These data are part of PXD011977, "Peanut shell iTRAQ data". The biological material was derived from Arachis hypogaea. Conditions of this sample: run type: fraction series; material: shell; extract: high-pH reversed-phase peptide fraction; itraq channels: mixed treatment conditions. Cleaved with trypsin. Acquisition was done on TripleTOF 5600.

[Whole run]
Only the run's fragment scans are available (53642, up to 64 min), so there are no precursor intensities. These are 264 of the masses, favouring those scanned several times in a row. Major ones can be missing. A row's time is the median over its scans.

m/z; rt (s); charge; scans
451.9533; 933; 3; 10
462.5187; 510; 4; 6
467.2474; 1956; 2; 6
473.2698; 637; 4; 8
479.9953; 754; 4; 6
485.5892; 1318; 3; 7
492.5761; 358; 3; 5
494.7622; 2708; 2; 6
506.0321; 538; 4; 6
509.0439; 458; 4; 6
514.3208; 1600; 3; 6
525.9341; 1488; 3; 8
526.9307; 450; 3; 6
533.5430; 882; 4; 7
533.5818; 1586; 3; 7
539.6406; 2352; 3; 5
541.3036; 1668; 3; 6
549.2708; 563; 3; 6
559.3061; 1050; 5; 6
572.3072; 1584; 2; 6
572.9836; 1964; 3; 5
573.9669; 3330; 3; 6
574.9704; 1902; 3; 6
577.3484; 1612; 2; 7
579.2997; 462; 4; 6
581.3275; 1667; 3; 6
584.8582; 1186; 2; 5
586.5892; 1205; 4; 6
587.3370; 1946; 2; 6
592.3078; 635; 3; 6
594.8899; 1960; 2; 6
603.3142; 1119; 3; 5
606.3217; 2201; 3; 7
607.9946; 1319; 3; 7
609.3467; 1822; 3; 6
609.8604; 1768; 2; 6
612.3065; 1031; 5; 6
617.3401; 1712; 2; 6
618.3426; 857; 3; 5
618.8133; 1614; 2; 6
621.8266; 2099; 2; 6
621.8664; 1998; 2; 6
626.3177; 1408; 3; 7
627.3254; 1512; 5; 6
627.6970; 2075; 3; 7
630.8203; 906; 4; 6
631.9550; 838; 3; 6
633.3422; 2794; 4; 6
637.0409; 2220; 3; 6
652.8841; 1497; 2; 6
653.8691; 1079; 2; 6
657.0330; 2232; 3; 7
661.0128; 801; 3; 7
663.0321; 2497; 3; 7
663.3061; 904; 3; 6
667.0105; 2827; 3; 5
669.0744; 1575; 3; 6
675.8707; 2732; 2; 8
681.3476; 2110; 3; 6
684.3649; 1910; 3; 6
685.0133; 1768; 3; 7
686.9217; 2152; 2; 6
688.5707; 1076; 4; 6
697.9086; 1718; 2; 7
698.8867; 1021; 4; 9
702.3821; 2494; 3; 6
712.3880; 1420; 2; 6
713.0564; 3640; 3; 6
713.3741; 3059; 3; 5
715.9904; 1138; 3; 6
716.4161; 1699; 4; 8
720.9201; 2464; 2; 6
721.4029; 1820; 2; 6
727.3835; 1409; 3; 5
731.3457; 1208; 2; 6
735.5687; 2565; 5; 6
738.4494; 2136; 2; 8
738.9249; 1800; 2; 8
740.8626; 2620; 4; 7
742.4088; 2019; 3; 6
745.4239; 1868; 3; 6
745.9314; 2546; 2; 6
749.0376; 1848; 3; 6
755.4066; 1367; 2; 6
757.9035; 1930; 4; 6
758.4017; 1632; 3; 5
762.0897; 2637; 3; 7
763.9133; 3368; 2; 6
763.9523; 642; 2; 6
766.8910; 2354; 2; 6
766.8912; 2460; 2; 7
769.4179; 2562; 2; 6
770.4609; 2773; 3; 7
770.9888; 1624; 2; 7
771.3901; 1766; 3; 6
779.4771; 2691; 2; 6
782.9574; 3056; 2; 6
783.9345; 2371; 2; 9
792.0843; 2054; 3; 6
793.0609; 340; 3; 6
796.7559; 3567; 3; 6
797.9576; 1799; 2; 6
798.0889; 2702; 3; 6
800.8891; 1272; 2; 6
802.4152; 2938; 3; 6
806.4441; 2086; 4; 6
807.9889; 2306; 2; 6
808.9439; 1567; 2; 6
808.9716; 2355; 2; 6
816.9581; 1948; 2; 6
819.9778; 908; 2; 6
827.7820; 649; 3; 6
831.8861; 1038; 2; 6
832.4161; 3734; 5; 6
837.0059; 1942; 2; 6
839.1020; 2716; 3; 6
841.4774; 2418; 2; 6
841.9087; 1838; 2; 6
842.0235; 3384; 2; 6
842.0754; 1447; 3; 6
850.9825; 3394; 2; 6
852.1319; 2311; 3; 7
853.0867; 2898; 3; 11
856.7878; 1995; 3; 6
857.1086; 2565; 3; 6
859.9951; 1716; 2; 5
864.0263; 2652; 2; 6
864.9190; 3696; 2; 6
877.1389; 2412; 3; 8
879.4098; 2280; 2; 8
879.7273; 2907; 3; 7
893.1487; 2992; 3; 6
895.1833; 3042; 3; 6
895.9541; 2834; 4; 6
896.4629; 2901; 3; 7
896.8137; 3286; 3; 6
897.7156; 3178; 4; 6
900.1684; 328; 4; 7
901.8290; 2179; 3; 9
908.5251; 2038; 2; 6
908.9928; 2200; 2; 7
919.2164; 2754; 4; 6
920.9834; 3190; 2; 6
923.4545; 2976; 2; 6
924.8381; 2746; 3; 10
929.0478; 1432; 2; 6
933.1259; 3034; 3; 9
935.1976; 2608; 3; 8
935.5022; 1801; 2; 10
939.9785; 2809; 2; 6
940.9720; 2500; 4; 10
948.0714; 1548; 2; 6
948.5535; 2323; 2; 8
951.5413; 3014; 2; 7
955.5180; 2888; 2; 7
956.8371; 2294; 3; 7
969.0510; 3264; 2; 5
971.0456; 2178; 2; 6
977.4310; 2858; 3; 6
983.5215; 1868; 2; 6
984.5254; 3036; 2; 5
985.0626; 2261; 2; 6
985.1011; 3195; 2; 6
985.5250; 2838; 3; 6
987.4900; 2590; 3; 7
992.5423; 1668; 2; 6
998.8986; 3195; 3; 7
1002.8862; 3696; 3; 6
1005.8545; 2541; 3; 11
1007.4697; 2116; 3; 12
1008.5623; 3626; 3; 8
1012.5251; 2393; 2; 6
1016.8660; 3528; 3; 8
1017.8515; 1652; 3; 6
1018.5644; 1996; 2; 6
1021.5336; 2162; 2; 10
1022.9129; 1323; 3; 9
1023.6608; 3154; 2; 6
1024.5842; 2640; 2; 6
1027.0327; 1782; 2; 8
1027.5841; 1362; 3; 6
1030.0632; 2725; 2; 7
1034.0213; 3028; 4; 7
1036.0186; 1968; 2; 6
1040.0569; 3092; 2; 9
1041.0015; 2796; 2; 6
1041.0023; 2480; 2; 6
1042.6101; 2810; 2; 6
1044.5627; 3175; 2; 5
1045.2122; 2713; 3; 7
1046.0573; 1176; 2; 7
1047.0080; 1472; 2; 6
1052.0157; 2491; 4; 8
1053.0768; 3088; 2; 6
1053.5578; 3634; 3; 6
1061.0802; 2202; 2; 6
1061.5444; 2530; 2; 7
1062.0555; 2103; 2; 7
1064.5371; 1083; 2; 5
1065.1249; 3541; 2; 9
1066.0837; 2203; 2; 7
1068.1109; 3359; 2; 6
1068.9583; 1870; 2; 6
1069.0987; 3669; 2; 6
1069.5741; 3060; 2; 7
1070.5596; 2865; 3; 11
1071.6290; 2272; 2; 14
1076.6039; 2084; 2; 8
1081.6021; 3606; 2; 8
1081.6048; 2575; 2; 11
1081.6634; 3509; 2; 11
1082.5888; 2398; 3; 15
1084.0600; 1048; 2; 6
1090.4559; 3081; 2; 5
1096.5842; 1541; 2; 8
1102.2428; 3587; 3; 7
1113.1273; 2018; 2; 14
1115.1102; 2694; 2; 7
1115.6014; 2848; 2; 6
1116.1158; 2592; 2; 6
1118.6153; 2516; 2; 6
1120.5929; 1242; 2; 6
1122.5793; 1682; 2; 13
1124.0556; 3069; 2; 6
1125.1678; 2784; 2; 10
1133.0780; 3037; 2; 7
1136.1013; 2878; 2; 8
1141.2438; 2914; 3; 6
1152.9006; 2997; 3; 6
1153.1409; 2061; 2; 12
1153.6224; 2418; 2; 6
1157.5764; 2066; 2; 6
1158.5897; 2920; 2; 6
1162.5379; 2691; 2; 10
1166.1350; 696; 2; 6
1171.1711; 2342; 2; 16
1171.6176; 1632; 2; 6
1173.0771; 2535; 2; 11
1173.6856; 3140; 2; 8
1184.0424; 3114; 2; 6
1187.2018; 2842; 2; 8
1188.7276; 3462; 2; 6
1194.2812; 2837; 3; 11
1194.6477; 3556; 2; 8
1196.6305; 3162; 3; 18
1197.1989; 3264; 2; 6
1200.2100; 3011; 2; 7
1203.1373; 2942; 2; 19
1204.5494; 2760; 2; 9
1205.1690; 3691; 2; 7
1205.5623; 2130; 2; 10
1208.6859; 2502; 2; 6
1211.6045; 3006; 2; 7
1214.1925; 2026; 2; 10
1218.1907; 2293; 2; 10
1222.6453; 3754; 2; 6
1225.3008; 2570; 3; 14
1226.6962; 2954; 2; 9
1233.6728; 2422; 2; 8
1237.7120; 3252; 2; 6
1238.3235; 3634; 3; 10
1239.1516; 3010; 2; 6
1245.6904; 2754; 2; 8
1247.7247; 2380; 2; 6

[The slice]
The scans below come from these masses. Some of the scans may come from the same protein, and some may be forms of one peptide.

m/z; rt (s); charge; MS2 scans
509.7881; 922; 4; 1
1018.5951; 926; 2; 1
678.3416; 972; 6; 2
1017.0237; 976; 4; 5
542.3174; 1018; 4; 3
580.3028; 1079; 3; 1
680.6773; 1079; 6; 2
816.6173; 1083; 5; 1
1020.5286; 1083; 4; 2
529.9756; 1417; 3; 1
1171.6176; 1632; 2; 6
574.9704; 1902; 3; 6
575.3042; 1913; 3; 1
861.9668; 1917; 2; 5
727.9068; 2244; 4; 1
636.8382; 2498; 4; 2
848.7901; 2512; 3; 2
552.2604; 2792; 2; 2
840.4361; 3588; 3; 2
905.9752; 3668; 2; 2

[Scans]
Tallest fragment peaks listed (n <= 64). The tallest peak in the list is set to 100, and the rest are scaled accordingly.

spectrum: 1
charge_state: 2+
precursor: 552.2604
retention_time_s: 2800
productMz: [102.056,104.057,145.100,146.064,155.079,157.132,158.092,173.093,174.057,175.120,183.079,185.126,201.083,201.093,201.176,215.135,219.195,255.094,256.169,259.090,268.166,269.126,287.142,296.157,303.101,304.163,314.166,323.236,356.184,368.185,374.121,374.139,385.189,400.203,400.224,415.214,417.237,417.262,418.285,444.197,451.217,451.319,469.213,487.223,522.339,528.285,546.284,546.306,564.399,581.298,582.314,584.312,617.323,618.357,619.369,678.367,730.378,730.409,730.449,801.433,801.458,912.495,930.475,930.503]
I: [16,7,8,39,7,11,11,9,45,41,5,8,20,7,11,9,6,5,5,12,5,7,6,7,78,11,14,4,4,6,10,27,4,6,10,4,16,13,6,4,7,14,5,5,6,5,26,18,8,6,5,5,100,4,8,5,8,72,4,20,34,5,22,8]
Candidate peptides:
1) (ac)-MEALAELER | firm, 99%
From: YbaK/aminoacyl-tRNA synthetase-associated domain-containing protein (Ahy_B01g053753, A0A445ASD6)
Peak labels:
617.323	y5
303.101	b2
730.409	y6
174.057	b1
175.120	y1
146.064	a1
801.458	y7
374.139	b3
546.284	y4
102.056	imm(E)
304.163	y2
158.092	y1-NH3
400.224	y3-NH3
930.503	y8
912.495	y8-H2O
528.285	y4-H2O
469.213	b4-H2O
487.223	b4

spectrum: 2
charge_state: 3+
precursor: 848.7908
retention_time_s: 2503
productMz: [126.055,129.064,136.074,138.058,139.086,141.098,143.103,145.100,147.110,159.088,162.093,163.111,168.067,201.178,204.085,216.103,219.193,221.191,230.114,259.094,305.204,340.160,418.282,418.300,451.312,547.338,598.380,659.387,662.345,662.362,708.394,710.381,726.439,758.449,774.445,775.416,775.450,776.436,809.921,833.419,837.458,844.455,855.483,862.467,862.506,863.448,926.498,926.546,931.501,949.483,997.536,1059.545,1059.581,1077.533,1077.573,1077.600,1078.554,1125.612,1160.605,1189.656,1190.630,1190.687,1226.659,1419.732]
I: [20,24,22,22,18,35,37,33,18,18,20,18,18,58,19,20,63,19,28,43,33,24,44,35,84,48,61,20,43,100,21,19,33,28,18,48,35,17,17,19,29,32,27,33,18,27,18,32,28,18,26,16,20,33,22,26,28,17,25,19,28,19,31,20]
Candidate peptides:
1) (itraq8)-IEDLSSQLQTQAAEQFK(itraq8) | firm, 99%
From: NAC-A/B domain-containing protein (Ahy_A10g046983, A0A445B167)
Peak labels:
662.362	b3
451.312	y1
598.380	y2
547.338	b2
775.450	b4
418.300	b1
726.439	y3
862.467	b5
844.455	b5-H2O
1226.659	y8
837.458	y4-H2O
1190.630	b8
931.501	b6-H2O
855.483	y4
997.536	y6
1077.573	b7
1419.732	b10
1125.612	y7
1059.545	b7-H2O

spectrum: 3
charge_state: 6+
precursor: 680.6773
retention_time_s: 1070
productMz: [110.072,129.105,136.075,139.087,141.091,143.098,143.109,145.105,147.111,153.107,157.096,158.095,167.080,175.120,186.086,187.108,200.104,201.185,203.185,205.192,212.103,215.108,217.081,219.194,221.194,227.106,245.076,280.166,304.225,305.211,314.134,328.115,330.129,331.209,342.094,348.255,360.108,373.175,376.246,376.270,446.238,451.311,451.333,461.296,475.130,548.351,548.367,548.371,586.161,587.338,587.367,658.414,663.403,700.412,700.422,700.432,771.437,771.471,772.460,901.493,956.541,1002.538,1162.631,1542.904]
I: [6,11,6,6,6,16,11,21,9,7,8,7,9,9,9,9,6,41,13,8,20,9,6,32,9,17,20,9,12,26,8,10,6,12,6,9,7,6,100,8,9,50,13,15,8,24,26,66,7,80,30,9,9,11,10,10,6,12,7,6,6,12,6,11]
Candidate peptides:
1) (itraq8)-APNLANAGPK(itraq8)PESSSIAQDDEDVDETGVDPK(itraq8) | good, 90%
From: a variant or close relative of NAC-A/B domain-containing protein (Ahy_A10g046983, A0A445B167)
Peak labels:
376.246	b1
587.338	b3
548.371	y2
451.311	y1
305.211	intact tag
771.471	b5
1542.904	b10
700.432	b4
663.403	y3
658.414	internal AGPK(itraq8)
348.255	a1
314.134	internal PES
475.130	internal DDED
1162.631	b18-H2O 2+
956.541	b7
330.129	internal DVD

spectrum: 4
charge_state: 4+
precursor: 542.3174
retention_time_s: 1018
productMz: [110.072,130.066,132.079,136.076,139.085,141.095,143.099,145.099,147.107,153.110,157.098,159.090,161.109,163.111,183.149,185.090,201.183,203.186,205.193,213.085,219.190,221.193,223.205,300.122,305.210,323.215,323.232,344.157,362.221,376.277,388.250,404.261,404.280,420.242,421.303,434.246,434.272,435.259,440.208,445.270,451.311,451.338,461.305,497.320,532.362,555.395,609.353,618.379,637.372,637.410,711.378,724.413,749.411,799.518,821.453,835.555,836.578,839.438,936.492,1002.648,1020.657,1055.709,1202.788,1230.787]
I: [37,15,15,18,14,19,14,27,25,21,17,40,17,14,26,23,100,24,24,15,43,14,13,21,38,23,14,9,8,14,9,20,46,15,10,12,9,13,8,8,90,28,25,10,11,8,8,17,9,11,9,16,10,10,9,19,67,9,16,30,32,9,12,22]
Candidate peptides:
1) (itraq8)-VK(itraq8)PSPLPDSWK(itraq8) | firm, 99%
From: Plasma membrane ATPase (Ahy_B01g057026, A0A445B027)
Peak labels:
451.311	y1
836.578	b2
404.280	b1
159.090	imm(W)
305.210	intact tag
1020.657	b4
1002.648	b4-H2O
1230.787	b6
724.413	y3
936.492	y5
376.277	a1
637.410	y2
821.453	y4-H2O
839.438	y4

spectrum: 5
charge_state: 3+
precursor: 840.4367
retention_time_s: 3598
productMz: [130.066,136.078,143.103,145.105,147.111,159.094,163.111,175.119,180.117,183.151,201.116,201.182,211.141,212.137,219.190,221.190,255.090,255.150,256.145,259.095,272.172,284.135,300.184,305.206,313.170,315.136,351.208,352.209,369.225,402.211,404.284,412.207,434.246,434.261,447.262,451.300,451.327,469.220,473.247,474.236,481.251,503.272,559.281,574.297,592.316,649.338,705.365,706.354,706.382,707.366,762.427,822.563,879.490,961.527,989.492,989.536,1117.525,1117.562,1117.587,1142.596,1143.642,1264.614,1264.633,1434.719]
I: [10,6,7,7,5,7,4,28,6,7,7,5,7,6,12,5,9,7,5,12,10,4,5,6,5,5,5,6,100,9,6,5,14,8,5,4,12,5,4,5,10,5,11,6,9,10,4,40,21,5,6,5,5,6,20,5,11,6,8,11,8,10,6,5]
Candidate peptides:
1) (itraq8)-ESAGGPWQFIGLMPLFDPPR | firm, 99%
From: Plasma membrane ATPase (Ahy_B01g057026, A0A445B027)
Peak labels:
369.225	y3
706.354	b5
175.119	y1
989.492	b7
1142.596	y10
649.338	b4
272.172	y2
592.316	b3
434.261	b1
159.094	imm(W)
255.150	y2-NH3
1264.633	b9
1117.562	b8
469.220	internal GPWQ
1434.719	b11
503.272	b2-H2O

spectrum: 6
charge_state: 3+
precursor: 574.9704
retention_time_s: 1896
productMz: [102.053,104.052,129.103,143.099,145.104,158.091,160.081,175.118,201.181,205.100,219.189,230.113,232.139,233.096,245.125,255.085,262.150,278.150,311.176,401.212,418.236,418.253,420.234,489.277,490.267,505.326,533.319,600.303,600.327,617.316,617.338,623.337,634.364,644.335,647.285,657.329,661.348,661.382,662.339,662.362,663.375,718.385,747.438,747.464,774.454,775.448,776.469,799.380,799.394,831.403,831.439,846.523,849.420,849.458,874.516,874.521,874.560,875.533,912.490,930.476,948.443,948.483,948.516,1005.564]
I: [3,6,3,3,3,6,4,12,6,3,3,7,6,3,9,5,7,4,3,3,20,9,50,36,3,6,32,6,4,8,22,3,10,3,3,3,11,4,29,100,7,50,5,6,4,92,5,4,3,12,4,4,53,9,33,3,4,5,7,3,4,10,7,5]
Candidate peptides:
1) (itraq8)-DIELVMTQAGVSR | firm, 99%
From: NAC-A/B domain-containing protein (Ahy_A10g046983, A0A445B167)
Peak labels:
662.362	b3
775.448	b4
849.420	y8
718.385	y7
420.234	b1
489.277	y5
533.319	b2
617.338	y6
418.236	y4
175.118	y1
831.403	y8-H2O
948.483	y9
634.364	a3
245.125	y2-NH3
230.113	internal TQ
262.150	y2
104.052	imm(M)
600.303	y6-NH3
505.326	a2
158.091	y1-NH3
1005.564	b6
846.523	a5
205.100	internal MT-CO
930.476	y9-H2O
233.096	internal MT
874.521	b5
401.212	y4-NH3

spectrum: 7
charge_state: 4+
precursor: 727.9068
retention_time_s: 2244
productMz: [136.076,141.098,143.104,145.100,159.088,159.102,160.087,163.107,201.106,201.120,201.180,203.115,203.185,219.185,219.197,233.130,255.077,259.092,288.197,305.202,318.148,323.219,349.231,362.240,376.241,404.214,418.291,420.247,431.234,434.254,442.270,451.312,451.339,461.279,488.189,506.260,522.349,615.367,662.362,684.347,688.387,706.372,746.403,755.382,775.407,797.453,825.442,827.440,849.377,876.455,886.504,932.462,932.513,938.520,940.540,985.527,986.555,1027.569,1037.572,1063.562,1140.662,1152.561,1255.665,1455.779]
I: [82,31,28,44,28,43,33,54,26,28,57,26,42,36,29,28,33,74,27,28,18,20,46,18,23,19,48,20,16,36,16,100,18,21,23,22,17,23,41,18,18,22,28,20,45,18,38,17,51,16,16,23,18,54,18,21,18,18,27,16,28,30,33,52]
Candidate peptides:
1) (itraq8)-ELQWAHAQRTLHGLQAPDTK(itraq8) | tentative, 60%
From: Plasma membrane ATPase (Ahy_B01g057026, A0A445B027), if the peptide is right
Peak labels:
451.312	y1
434.254	b1
1037.572	b15 2+
932.513	b5

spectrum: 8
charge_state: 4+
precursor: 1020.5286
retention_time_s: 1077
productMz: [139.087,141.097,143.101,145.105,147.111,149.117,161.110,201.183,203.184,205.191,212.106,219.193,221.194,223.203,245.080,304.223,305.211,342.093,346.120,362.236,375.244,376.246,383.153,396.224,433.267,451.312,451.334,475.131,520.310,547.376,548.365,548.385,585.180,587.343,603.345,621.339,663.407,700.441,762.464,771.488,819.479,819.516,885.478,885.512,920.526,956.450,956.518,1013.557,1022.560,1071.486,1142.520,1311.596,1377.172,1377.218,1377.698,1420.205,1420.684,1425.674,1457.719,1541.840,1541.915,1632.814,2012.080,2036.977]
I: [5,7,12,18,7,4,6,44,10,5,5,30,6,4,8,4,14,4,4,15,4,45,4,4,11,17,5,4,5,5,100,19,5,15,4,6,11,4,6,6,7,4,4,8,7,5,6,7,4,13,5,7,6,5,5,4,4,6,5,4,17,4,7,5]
Same neutral mass as scan 3, in a different charge state and at about the same time. Shared peaks include scan 3's b1, b3, y1, y2 and y3.
Candidate peptides:
1) (itraq8)-APNLANAGPK(itraq8)PESSSIAQDDEDVDETGVDPK(itraq8) | good, 90%
From: a variant or close relative of NAC-A/B domain-containing protein (Ahy_A10g046983, A0A445B167)
Peak labels:
548.365	y2
376.246	b1
451.312	y1
587.343	b3
305.211	intact tag
663.407	y3
885.512	b6
920.526	y6
819.479	y5
2012.080	b15-H2O
1013.557	b8
956.518	b7
762.464	y4
346.120	internal DET
396.224	internal PNLA

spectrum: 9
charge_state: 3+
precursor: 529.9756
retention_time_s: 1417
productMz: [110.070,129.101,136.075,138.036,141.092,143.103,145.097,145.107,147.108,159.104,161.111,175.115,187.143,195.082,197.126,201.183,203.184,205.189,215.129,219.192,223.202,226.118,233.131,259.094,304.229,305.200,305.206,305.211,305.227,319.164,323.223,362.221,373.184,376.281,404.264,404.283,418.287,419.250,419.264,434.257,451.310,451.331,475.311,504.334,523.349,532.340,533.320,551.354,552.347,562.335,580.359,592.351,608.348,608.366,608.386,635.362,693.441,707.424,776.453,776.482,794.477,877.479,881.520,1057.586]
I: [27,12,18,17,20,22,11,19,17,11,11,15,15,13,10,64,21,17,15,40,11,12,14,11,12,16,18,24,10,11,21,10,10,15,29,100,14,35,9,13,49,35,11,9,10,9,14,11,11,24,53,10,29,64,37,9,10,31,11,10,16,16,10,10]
Candidate peptides:
1) (itraq8)-VFGVSTLEK(itraq8) | firm, 99%
From: Plasma membrane ATPase (Ahy_B01g057026, A0A445B027)
Peak labels:
404.283	b1
608.366	b3
580.359	y2
451.310	y1
305.211	intact tag
794.477	b5
376.281	a1
776.453	b5-H2O
551.354	b2
693.441	y3
881.520	y5
523.349	a2
776.482	y4-H2O

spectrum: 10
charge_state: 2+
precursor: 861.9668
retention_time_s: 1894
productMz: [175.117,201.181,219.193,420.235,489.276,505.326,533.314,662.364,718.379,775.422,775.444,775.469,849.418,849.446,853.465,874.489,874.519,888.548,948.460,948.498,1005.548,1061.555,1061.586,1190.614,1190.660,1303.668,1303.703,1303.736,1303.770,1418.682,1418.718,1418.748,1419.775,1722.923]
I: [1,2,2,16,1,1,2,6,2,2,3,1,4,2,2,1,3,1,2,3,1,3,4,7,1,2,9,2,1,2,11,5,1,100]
Same neutral mass as scan 6, at another charge and at about the same time. Shared peaks include scan 6's b4, b5, b6, y1, y5, y7, y8 and y9.
Candidate peptides:
1) (itraq8)-DIELVMTQAGVSR | firm, 99%
From: NAC-A/B domain-containing protein (Ahy_A10g046983, A0A445B167)
Peak labels:
1722.923	parent
420.235	b1
1303.703	y12
1190.614	y11
662.364	b3
1061.586	y10
849.418	y8
775.444	b4
874.519	b5
948.498	y9
718.379	y7
533.314	b2
853.465	parent-NH3 2+
1005.548	b6
175.117	y1
489.276	y5
505.326	a2

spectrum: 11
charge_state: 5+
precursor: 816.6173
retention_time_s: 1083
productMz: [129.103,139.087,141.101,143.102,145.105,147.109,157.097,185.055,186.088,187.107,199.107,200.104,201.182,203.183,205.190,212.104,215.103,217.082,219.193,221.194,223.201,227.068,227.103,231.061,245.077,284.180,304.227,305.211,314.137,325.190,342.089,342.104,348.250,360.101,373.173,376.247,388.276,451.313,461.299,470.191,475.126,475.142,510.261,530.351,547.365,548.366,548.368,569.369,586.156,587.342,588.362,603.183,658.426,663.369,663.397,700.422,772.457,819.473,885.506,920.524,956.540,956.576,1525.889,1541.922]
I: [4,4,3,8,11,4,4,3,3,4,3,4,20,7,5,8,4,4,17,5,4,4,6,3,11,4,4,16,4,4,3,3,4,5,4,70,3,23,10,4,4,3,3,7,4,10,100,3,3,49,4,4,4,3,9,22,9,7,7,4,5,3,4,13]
The same neutral mass as scan 3, at another charge and at about the same time. Shared peaks include that scan's b1, b3, b4, b7, y1, y2 and y3.
Candidate peptides:
1) (itraq8)-APNLANAGPK(itraq8)PESSSIAQDDEDVDETGVDPK(itraq8) | good, 90%
From: a variant or close relative of NAC-A/B domain-containing protein (Ahy_A10g046983, A0A445B167)
Peak labels:
548.368	y2
376.247	b1
587.342	b3
451.313	y1
700.422	b4
305.211	intact tag
245.077	internal DE
663.397	y3
885.506	b6
819.473	y5
360.101	internal DDE
956.540	b7
215.103	internal DV
475.126	internal DDED
187.107	internal DV-CO
1525.889	b10-NH3
217.082	internal ES
920.524	y6
348.250	a1
157.097	internal GV
342.089	internal DDE-H2O
231.061	internal DD
510.261	internal PNLAN

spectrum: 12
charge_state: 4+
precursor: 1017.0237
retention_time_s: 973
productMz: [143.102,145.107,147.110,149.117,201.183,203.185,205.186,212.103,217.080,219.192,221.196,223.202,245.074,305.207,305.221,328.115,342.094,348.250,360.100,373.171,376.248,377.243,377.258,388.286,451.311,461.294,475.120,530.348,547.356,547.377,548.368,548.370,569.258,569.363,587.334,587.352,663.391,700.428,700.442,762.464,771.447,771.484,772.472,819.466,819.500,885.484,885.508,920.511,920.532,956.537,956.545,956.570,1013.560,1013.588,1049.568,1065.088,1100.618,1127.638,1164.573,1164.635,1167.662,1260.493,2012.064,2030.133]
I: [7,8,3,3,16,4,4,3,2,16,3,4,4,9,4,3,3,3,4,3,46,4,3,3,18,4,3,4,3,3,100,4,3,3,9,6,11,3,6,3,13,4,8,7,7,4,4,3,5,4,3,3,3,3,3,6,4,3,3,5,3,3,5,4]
Candidate peptides:
1) (itraq8)-APNLANAGPK(itraq8)PESSSVAQDDEDVDETGVDPK(itraq8) | firm, 99%
From: NAC-A/B domain-containing protein (Ahy_A10g046983, A0A445B167)
Peak labels:
376.248	b1
451.311	y1
663.391	y3
819.500	y5
1065.088	b16 2+
587.352	b3
920.532	y6
1164.635	b18 2+
2012.064	b15-H2O
885.508	b6
2030.133	b15
1100.618	b17 2+
548.370	y2
360.100	internal DDE
1013.560	b8
762.464	y4
700.428	b4
373.171	internal TGVD
348.250	a1
1049.568	y7
342.094	internal DDE-H2O
956.545	b7

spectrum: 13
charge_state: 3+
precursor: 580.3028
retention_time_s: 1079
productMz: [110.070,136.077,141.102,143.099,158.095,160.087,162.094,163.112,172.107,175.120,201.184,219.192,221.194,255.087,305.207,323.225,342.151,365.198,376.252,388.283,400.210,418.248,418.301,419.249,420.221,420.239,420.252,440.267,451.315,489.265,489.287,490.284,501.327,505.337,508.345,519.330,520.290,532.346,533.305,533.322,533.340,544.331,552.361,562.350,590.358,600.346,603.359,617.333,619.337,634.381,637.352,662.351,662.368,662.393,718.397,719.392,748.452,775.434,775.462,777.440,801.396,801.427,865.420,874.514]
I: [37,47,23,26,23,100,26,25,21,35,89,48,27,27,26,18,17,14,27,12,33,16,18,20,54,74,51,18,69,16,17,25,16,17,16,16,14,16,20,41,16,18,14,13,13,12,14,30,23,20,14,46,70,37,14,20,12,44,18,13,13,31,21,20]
Compared with scan 10, this peptide measures about 15.97 Da heavier. The peaks in common include that scan's b1, b2, b3, b4, b5, y1 and y5.
Candidate peptides:
1) (itraq8)-DIELVM(ox)TQAGVSR | firm, 99%
From: NAC-A/B domain-containing protein (Ahy_A10g046983, A0A445B167)
Peak labels:
420.239	b1
662.368	b3
533.322	b2
175.120	y1
801.427	y8-CH4SO
617.333	y6
158.095	y1-NH3
865.420	y8
172.107	y3-H2O 2+
634.381	a3
874.514	b5
775.462	b4
505.337	a2
489.287	y5
418.248	y4
718.397	y7

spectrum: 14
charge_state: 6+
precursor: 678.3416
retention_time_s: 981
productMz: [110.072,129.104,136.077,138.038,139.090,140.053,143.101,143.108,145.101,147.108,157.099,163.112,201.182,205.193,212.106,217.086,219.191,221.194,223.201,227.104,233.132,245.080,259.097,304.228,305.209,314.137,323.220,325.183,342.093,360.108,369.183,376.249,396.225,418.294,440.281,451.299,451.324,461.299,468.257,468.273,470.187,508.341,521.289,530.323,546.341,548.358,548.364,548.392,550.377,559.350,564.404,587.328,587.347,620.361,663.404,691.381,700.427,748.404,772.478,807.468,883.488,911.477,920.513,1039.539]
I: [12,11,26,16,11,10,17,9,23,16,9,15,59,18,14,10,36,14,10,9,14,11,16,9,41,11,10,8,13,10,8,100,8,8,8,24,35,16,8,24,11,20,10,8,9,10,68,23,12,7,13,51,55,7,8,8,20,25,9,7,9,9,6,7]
The same neutral mass as scan 12, in a different charge state and at about the same time. Recurring here: scan 12's b1, b3, b4, y2 and y3.
Candidate peptides:
1) (itraq8)-APNLANAGPK(itraq8)PESSSVAQDDEDVDETGVDPK(itraq8) | tentative, 60%
From: NAC-A/B domain-containing protein (Ahy_A10g046983, A0A445B167), if the peptide is right
Peak labels:
376.249	b1
548.364	y2
587.347	b3
451.324	y1
700.427	b4
314.137	internal PES
663.404	y3
396.225	internal PNLA
559.350	a3

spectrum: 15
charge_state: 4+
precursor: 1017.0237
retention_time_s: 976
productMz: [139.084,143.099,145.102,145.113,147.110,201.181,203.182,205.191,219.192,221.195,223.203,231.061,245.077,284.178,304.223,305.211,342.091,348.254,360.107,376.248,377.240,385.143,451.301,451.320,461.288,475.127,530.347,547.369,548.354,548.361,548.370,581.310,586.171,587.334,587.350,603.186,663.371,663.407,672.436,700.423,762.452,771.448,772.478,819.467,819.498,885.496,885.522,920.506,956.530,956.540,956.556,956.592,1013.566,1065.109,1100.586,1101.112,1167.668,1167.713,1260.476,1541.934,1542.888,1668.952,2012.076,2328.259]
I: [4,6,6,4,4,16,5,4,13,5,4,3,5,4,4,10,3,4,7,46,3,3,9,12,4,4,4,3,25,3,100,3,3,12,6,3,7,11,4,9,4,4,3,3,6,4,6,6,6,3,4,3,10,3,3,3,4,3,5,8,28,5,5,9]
The same precursor as scan 12 and at about the same time. The peaks in common include scan 12's b6, b7, b8, b16 2+, y1, y2, y4 and y5.
Candidate peptides:
1) (itraq8)-APNLANAGPK(itraq8)PESSSVAQDDEDVDETGVDPK(itraq8) | good, 90%
From: NAC-A/B domain-containing protein (Ahy_A10g046983, A0A445B167)
Peak labels:
548.370	y2
376.248	b1
451.320	y1
663.407	y3
305.211	intact tag
1013.566	b8
2328.259	b18
700.423	b4
885.522	b6
819.498	y5
587.350	b3
2012.076	b15-H2O
245.077	internal DE
762.452	y4
672.436	a4
348.254	a1
475.127	internal DDED
956.540	b7
1065.109	b16 2+
231.061	internal DD

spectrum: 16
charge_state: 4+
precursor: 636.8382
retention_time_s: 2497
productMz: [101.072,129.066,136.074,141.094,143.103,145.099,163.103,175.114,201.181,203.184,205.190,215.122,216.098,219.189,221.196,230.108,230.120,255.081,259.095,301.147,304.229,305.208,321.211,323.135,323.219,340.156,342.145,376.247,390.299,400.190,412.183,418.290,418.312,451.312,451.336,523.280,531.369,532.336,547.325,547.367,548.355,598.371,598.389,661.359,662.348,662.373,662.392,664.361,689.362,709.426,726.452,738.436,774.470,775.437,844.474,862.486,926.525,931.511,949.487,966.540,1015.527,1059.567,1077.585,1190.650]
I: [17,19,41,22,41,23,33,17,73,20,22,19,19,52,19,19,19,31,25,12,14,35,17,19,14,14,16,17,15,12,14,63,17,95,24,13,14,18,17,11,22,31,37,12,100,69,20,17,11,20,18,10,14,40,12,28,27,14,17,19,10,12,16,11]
The same neutral mass as scan 2, at another charge and at about the same time. The peaks in common include scan 2's b3, b4, b5, b7, b8, y1, y2 and y3.
Candidate peptides:
1) (itraq8)-IEDLSSQLQTQAAEQFK(itraq8) | firm, 99%
From: NAC-A/B domain-containing protein (Ahy_A10g046983, A0A445B167)
Peak labels:
451.312	y1
662.373	b3
418.290	b1
775.437	b4
598.389	y2
862.486	b5
926.525	y5
709.426	y3-NH3
726.452	y3
101.072	imm(Q)
1077.585	b7
390.299	a1
931.511	b6-H2O
844.474	b5-H2O
1059.567	b7-H2O
1190.650	b8

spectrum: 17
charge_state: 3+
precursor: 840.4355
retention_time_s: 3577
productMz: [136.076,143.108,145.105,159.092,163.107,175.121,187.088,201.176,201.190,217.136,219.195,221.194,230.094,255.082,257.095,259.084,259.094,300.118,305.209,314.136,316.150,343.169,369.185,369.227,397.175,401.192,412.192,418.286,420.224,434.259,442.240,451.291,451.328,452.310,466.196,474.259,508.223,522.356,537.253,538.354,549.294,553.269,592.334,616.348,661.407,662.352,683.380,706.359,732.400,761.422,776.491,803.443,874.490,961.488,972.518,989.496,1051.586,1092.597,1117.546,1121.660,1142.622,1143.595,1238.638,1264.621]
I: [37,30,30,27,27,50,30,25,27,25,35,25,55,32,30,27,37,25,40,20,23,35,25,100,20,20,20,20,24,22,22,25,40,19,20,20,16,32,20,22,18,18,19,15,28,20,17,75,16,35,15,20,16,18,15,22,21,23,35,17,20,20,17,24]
The same precursor as scan 5 and at about the same time. Shared peaks include that scan's b1, b5, b7, b8, b9, y1, y3 and y10.
Candidate peptides:
1) (itraq8)-ESAGGPWQFIGLMPLFDPPR | good, 90%
From: Plasma membrane ATPase (Ahy_B01g057026, A0A445B027)
Peak labels:
369.227	y3
706.359	b5
175.121	y1
1117.546	b8
159.092	imm(W)
1264.621	b9
434.259	b1
989.496	b7
1142.622	y10
592.334	b3
1238.638	y11-NH3
972.518	y8

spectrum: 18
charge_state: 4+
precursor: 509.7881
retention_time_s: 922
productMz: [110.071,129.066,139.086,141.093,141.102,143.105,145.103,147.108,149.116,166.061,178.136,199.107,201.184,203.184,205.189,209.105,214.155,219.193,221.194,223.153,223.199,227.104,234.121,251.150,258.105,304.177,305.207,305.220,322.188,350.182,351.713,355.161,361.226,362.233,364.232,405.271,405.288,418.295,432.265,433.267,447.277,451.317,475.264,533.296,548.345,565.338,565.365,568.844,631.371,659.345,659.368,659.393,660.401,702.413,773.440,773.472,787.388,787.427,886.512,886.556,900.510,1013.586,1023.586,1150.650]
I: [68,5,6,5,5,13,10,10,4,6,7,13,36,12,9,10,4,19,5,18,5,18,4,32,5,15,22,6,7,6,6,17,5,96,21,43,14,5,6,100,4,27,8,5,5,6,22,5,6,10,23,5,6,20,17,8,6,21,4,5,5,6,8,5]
Candidate peptides:
1) (itraq8)-GAPEQILHLAHNK(itraq8) | firm, 99%
From: Plasma membrane ATPase (Ahy_B01g057026, A0A445B027)
Peak labels:
433.267	b2
362.233	b1
110.071	imm(H)
405.271	a2
251.150	internal LH
451.317	y1
659.368	b4
565.365	y2
364.232	internal ILH
787.427	b5
702.413	y3
227.104	internal PE
223.153	internal LH-CO
355.161	internal PEQ
199.107	internal PE-CO
209.105	internal AH
773.472	y4
1023.586	y6
322.188	internal HLA
631.371	a4
351.713	y3 2+
1013.586	b7
258.105	internal EQ
900.510	b6
568.844	y7 2+
886.556	y5
548.345	y2-NH3
1150.650	b8

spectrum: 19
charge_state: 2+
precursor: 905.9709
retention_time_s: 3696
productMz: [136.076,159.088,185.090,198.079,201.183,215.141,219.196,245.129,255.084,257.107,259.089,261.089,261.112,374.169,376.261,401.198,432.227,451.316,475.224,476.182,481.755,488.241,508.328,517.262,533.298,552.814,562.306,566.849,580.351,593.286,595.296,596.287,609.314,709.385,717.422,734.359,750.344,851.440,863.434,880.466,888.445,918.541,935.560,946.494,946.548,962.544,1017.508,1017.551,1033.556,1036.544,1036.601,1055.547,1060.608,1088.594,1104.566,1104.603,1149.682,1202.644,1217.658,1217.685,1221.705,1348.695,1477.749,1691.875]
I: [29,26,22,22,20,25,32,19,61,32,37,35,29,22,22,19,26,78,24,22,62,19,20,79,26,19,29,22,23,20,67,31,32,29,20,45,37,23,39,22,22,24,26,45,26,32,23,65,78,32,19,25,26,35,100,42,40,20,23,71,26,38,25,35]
Candidate peptides:
1) (itraq8)-AAN(deam)GDIVAAIM(ox)ELTT | speculative, 35%
From: NAC-A/B domain-containing protein (Ahy_A10g046983, A0A445B167), if the peptide is right
Peak labels:
1017.551	b8
734.359	b5
946.494	y9-H2O
1348.695	b11
1088.594	b9
1691.875	b14
562.306	b3
1477.749	b12

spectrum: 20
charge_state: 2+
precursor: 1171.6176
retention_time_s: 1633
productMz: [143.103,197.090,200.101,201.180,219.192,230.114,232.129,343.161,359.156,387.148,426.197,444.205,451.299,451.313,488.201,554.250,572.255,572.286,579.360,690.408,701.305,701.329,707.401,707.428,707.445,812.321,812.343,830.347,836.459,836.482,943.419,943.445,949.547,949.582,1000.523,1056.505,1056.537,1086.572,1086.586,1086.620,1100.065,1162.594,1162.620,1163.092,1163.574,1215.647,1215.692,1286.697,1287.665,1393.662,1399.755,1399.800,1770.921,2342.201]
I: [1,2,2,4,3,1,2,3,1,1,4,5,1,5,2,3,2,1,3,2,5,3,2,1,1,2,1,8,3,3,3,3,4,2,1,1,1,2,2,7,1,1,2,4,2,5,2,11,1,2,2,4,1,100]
Candidate peptides:
1) (ac)-TAQTQEELLAEHLEQQK(itraq8) | firm, 99%
From: NAC-A/B domain-containing protein (Ahy_A10g046983, A0A445B167)
Peak labels:
2342.201	parent
1286.697	y8
830.347	b7
1086.620	y6
701.305	b6
1215.647	y7
444.205	b4
451.313	y1
1399.800	y9
949.547	y5
1163.092	parent-NH3 2+
426.197	b4-H2O
343.161	b3
836.482	y4
943.445	b8
554.250	b5-H2O
572.255	b5
1393.662	b12
197.090	b2-H2O
690.408	y3-NH3
1056.505	b9
707.428	y3
359.156	internal TQE
387.148	internal QEE
1000.523	y14 2+
1162.594	parent-H2O 2+
812.343	b7-H2O
1100.065	y16 2+
1770.921	y12

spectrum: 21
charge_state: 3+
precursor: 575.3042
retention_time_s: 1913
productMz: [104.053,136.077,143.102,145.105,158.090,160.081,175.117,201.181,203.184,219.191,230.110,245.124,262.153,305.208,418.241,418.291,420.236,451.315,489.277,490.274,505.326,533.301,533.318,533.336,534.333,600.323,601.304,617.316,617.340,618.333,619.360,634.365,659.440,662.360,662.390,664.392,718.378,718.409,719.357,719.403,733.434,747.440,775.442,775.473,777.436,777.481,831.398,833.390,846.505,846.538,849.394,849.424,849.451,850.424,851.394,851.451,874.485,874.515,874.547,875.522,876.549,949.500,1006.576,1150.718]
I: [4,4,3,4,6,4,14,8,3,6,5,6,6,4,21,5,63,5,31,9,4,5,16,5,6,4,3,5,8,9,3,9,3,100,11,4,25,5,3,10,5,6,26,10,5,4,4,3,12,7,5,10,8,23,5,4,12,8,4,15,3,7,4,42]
Candidate peptides:
1) (itraq8)-DIELVMTQAGVSR isolated at M+1 | good, 90%
From: NAC-A/B domain-containing protein (Ahy_A10g046983, A0A445B167)
Peak labels:
662.360	b3
420.236	b1
489.277	y5
775.442	b4
718.378	y7
850.424	y8 isotope
418.241	y4
533.318	b2
875.522	b5 isotope
175.117	y1
849.424	y8
634.365	a3
617.340	y6
874.515	b5
262.153	y2
245.124	y2-NH3
158.090	y1-NH3
230.110	internal TQ
831.398	y8-H2O
505.326	a2
104.053	imm(M)

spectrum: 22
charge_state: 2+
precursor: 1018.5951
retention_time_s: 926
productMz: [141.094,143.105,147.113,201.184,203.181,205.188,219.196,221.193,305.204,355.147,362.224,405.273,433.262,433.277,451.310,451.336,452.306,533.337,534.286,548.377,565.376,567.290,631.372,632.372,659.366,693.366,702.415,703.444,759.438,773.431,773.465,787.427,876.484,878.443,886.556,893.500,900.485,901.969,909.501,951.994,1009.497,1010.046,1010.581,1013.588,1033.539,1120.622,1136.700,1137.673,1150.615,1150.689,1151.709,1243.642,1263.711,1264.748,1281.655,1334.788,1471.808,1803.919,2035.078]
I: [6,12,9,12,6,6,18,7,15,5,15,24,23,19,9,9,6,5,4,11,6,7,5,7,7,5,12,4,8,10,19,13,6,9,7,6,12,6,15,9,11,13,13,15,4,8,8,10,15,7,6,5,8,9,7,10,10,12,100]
Same neutral mass as scan 18, at another charge and at about the same time. The peaks in common include scan 18's b2, b4, b5, b7, y1, y3, y4 and y5.
Candidate peptides:
1) (itraq8)-GAPEQILHLAHNK(itraq8) | firm, 99%
From: Plasma membrane ATPase (Ahy_B01g057026, A0A445B027)
Peak labels:
405.273	a2
433.277	b2
773.465	y4
1013.588	b7
787.427	b5
702.415	y3
1334.788	b10
1471.808	b11
451.310	y1
1263.711	b9
1136.700	y7
659.366	b4
886.556	y5
632.372	b9 2+
631.372	a4

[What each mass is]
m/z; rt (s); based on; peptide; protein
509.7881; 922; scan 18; (itraq8)-GAPEQILHLAHNK(itraq8); Plasma membrane ATPase (A0A445B027)
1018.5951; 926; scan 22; (itraq8)-GAPEQILHLAHNK(itraq8); Plasma membrane ATPase (A0A445B027)
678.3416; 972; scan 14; (itraq8)-APNLANAGPK(itraq8)PESSSVAQDDEDVDETGVDPK(itraq8) (uncertain); NAC-A/B domain-containing protein (A0A445B167), if the peptide is right
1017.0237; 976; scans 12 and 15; (itraq8)-APNLANAGPK(itraq8)PESSSVAQDDEDVDETGVDPK(itraq8); NAC-A/B domain-containing protein (A0A445B167)
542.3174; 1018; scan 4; (itraq8)-VK(itraq8)PSPLPDSWK(itraq8); Plasma membrane ATPase (A0A445B027)
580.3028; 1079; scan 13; (itraq8)-DIELVM(ox)TQAGVSR; NAC-A/B domain-containing protein (A0A445B167)
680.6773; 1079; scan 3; (itraq8)-APNLANAGPK(itraq8)PESSSIAQDDEDVDETGVDPK(itraq8); a variant or close relative of NAC-A/B domain-containing protein (A0A445B167)
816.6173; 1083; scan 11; (itraq8)-APNLANAGPK(itraq8)PESSSIAQDDEDVDETGVDPK(itraq8); a variant or close relative of NAC-A/B domain-containing protein (A0A445B167)
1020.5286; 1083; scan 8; (itraq8)-APNLANAGPK(itraq8)PESSSIAQDDEDVDETGVDPK(itraq8); a variant or close relative of NAC-A/B domain-containing protein (A0A445B167)
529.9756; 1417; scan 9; (itraq8)-VFGVSTLEK(itraq8); Plasma membrane ATPase (A0A445B027)
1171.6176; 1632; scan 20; (ac)-TAQTQEELLAEHLEQQK(itraq8); NAC-A/B domain-containing protein (A0A445B167)
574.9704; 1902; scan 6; (itraq8)-DIELVMTQAGVSR; NAC-A/B domain-containing protein (A0A445B167)
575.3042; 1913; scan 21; (itraq8)-DIELVMTQAGVSR isolated at M+1; NAC-A/B domain-containing protein (A0A445B167)
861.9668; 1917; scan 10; (itraq8)-DIELVMTQAGVSR; NAC-A/B domain-containing protein (A0A445B167)
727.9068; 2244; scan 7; (itraq8)-ELQWAHAQRTLHGLQAPDTK(itraq8) (uncertain); Plasma membrane ATPase (A0A445B027), if the peptide is right
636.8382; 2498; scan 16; (itraq8)-IEDLSSQLQTQAAEQFK(itraq8); NAC-A/B domain-containing protein (A0A445B167)
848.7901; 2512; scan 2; (itraq8)-IEDLSSQLQTQAAEQFK(itraq8); NAC-A/B domain-containing protein (A0A445B167)
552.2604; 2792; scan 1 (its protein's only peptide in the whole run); (ac)-MEALAELER; YbaK/aminoacyl-tRNA synthetase-associated domain-containing protein (A0A445ASD6) (rests on one peptide)
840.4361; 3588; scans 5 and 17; (itraq8)-ESAGGPWQFIGLMPLFDPPR; Plasma membrane ATPase (A0A445B027)
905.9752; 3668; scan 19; (itraq8)-AAN(deam)GDIVAAIM(ox)ELTT (only a guess); NAC-A/B domain-containing protein (A0A445B167), if the peptide is right

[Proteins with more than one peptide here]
- Scans 2, 3, 6, 8, 10, 11, 12, 13, 15, 16, 20 and 21: 5 peptides of NAC-A/B domain-containing protein (Ahy_A10g046983, A0A445B167) or of its close relatives. Scans 14 and 19 may belong here too.
- Scans 4, 5, 9, 17, 18 and 22: 4 peptides of Plasma membrane ATPase (Ahy_B01g057026, A0A445B027). These scans cover residues 428-440, 475-494, 699-709 and 744-752 of its 956 residues. Scan 7 may belong here too.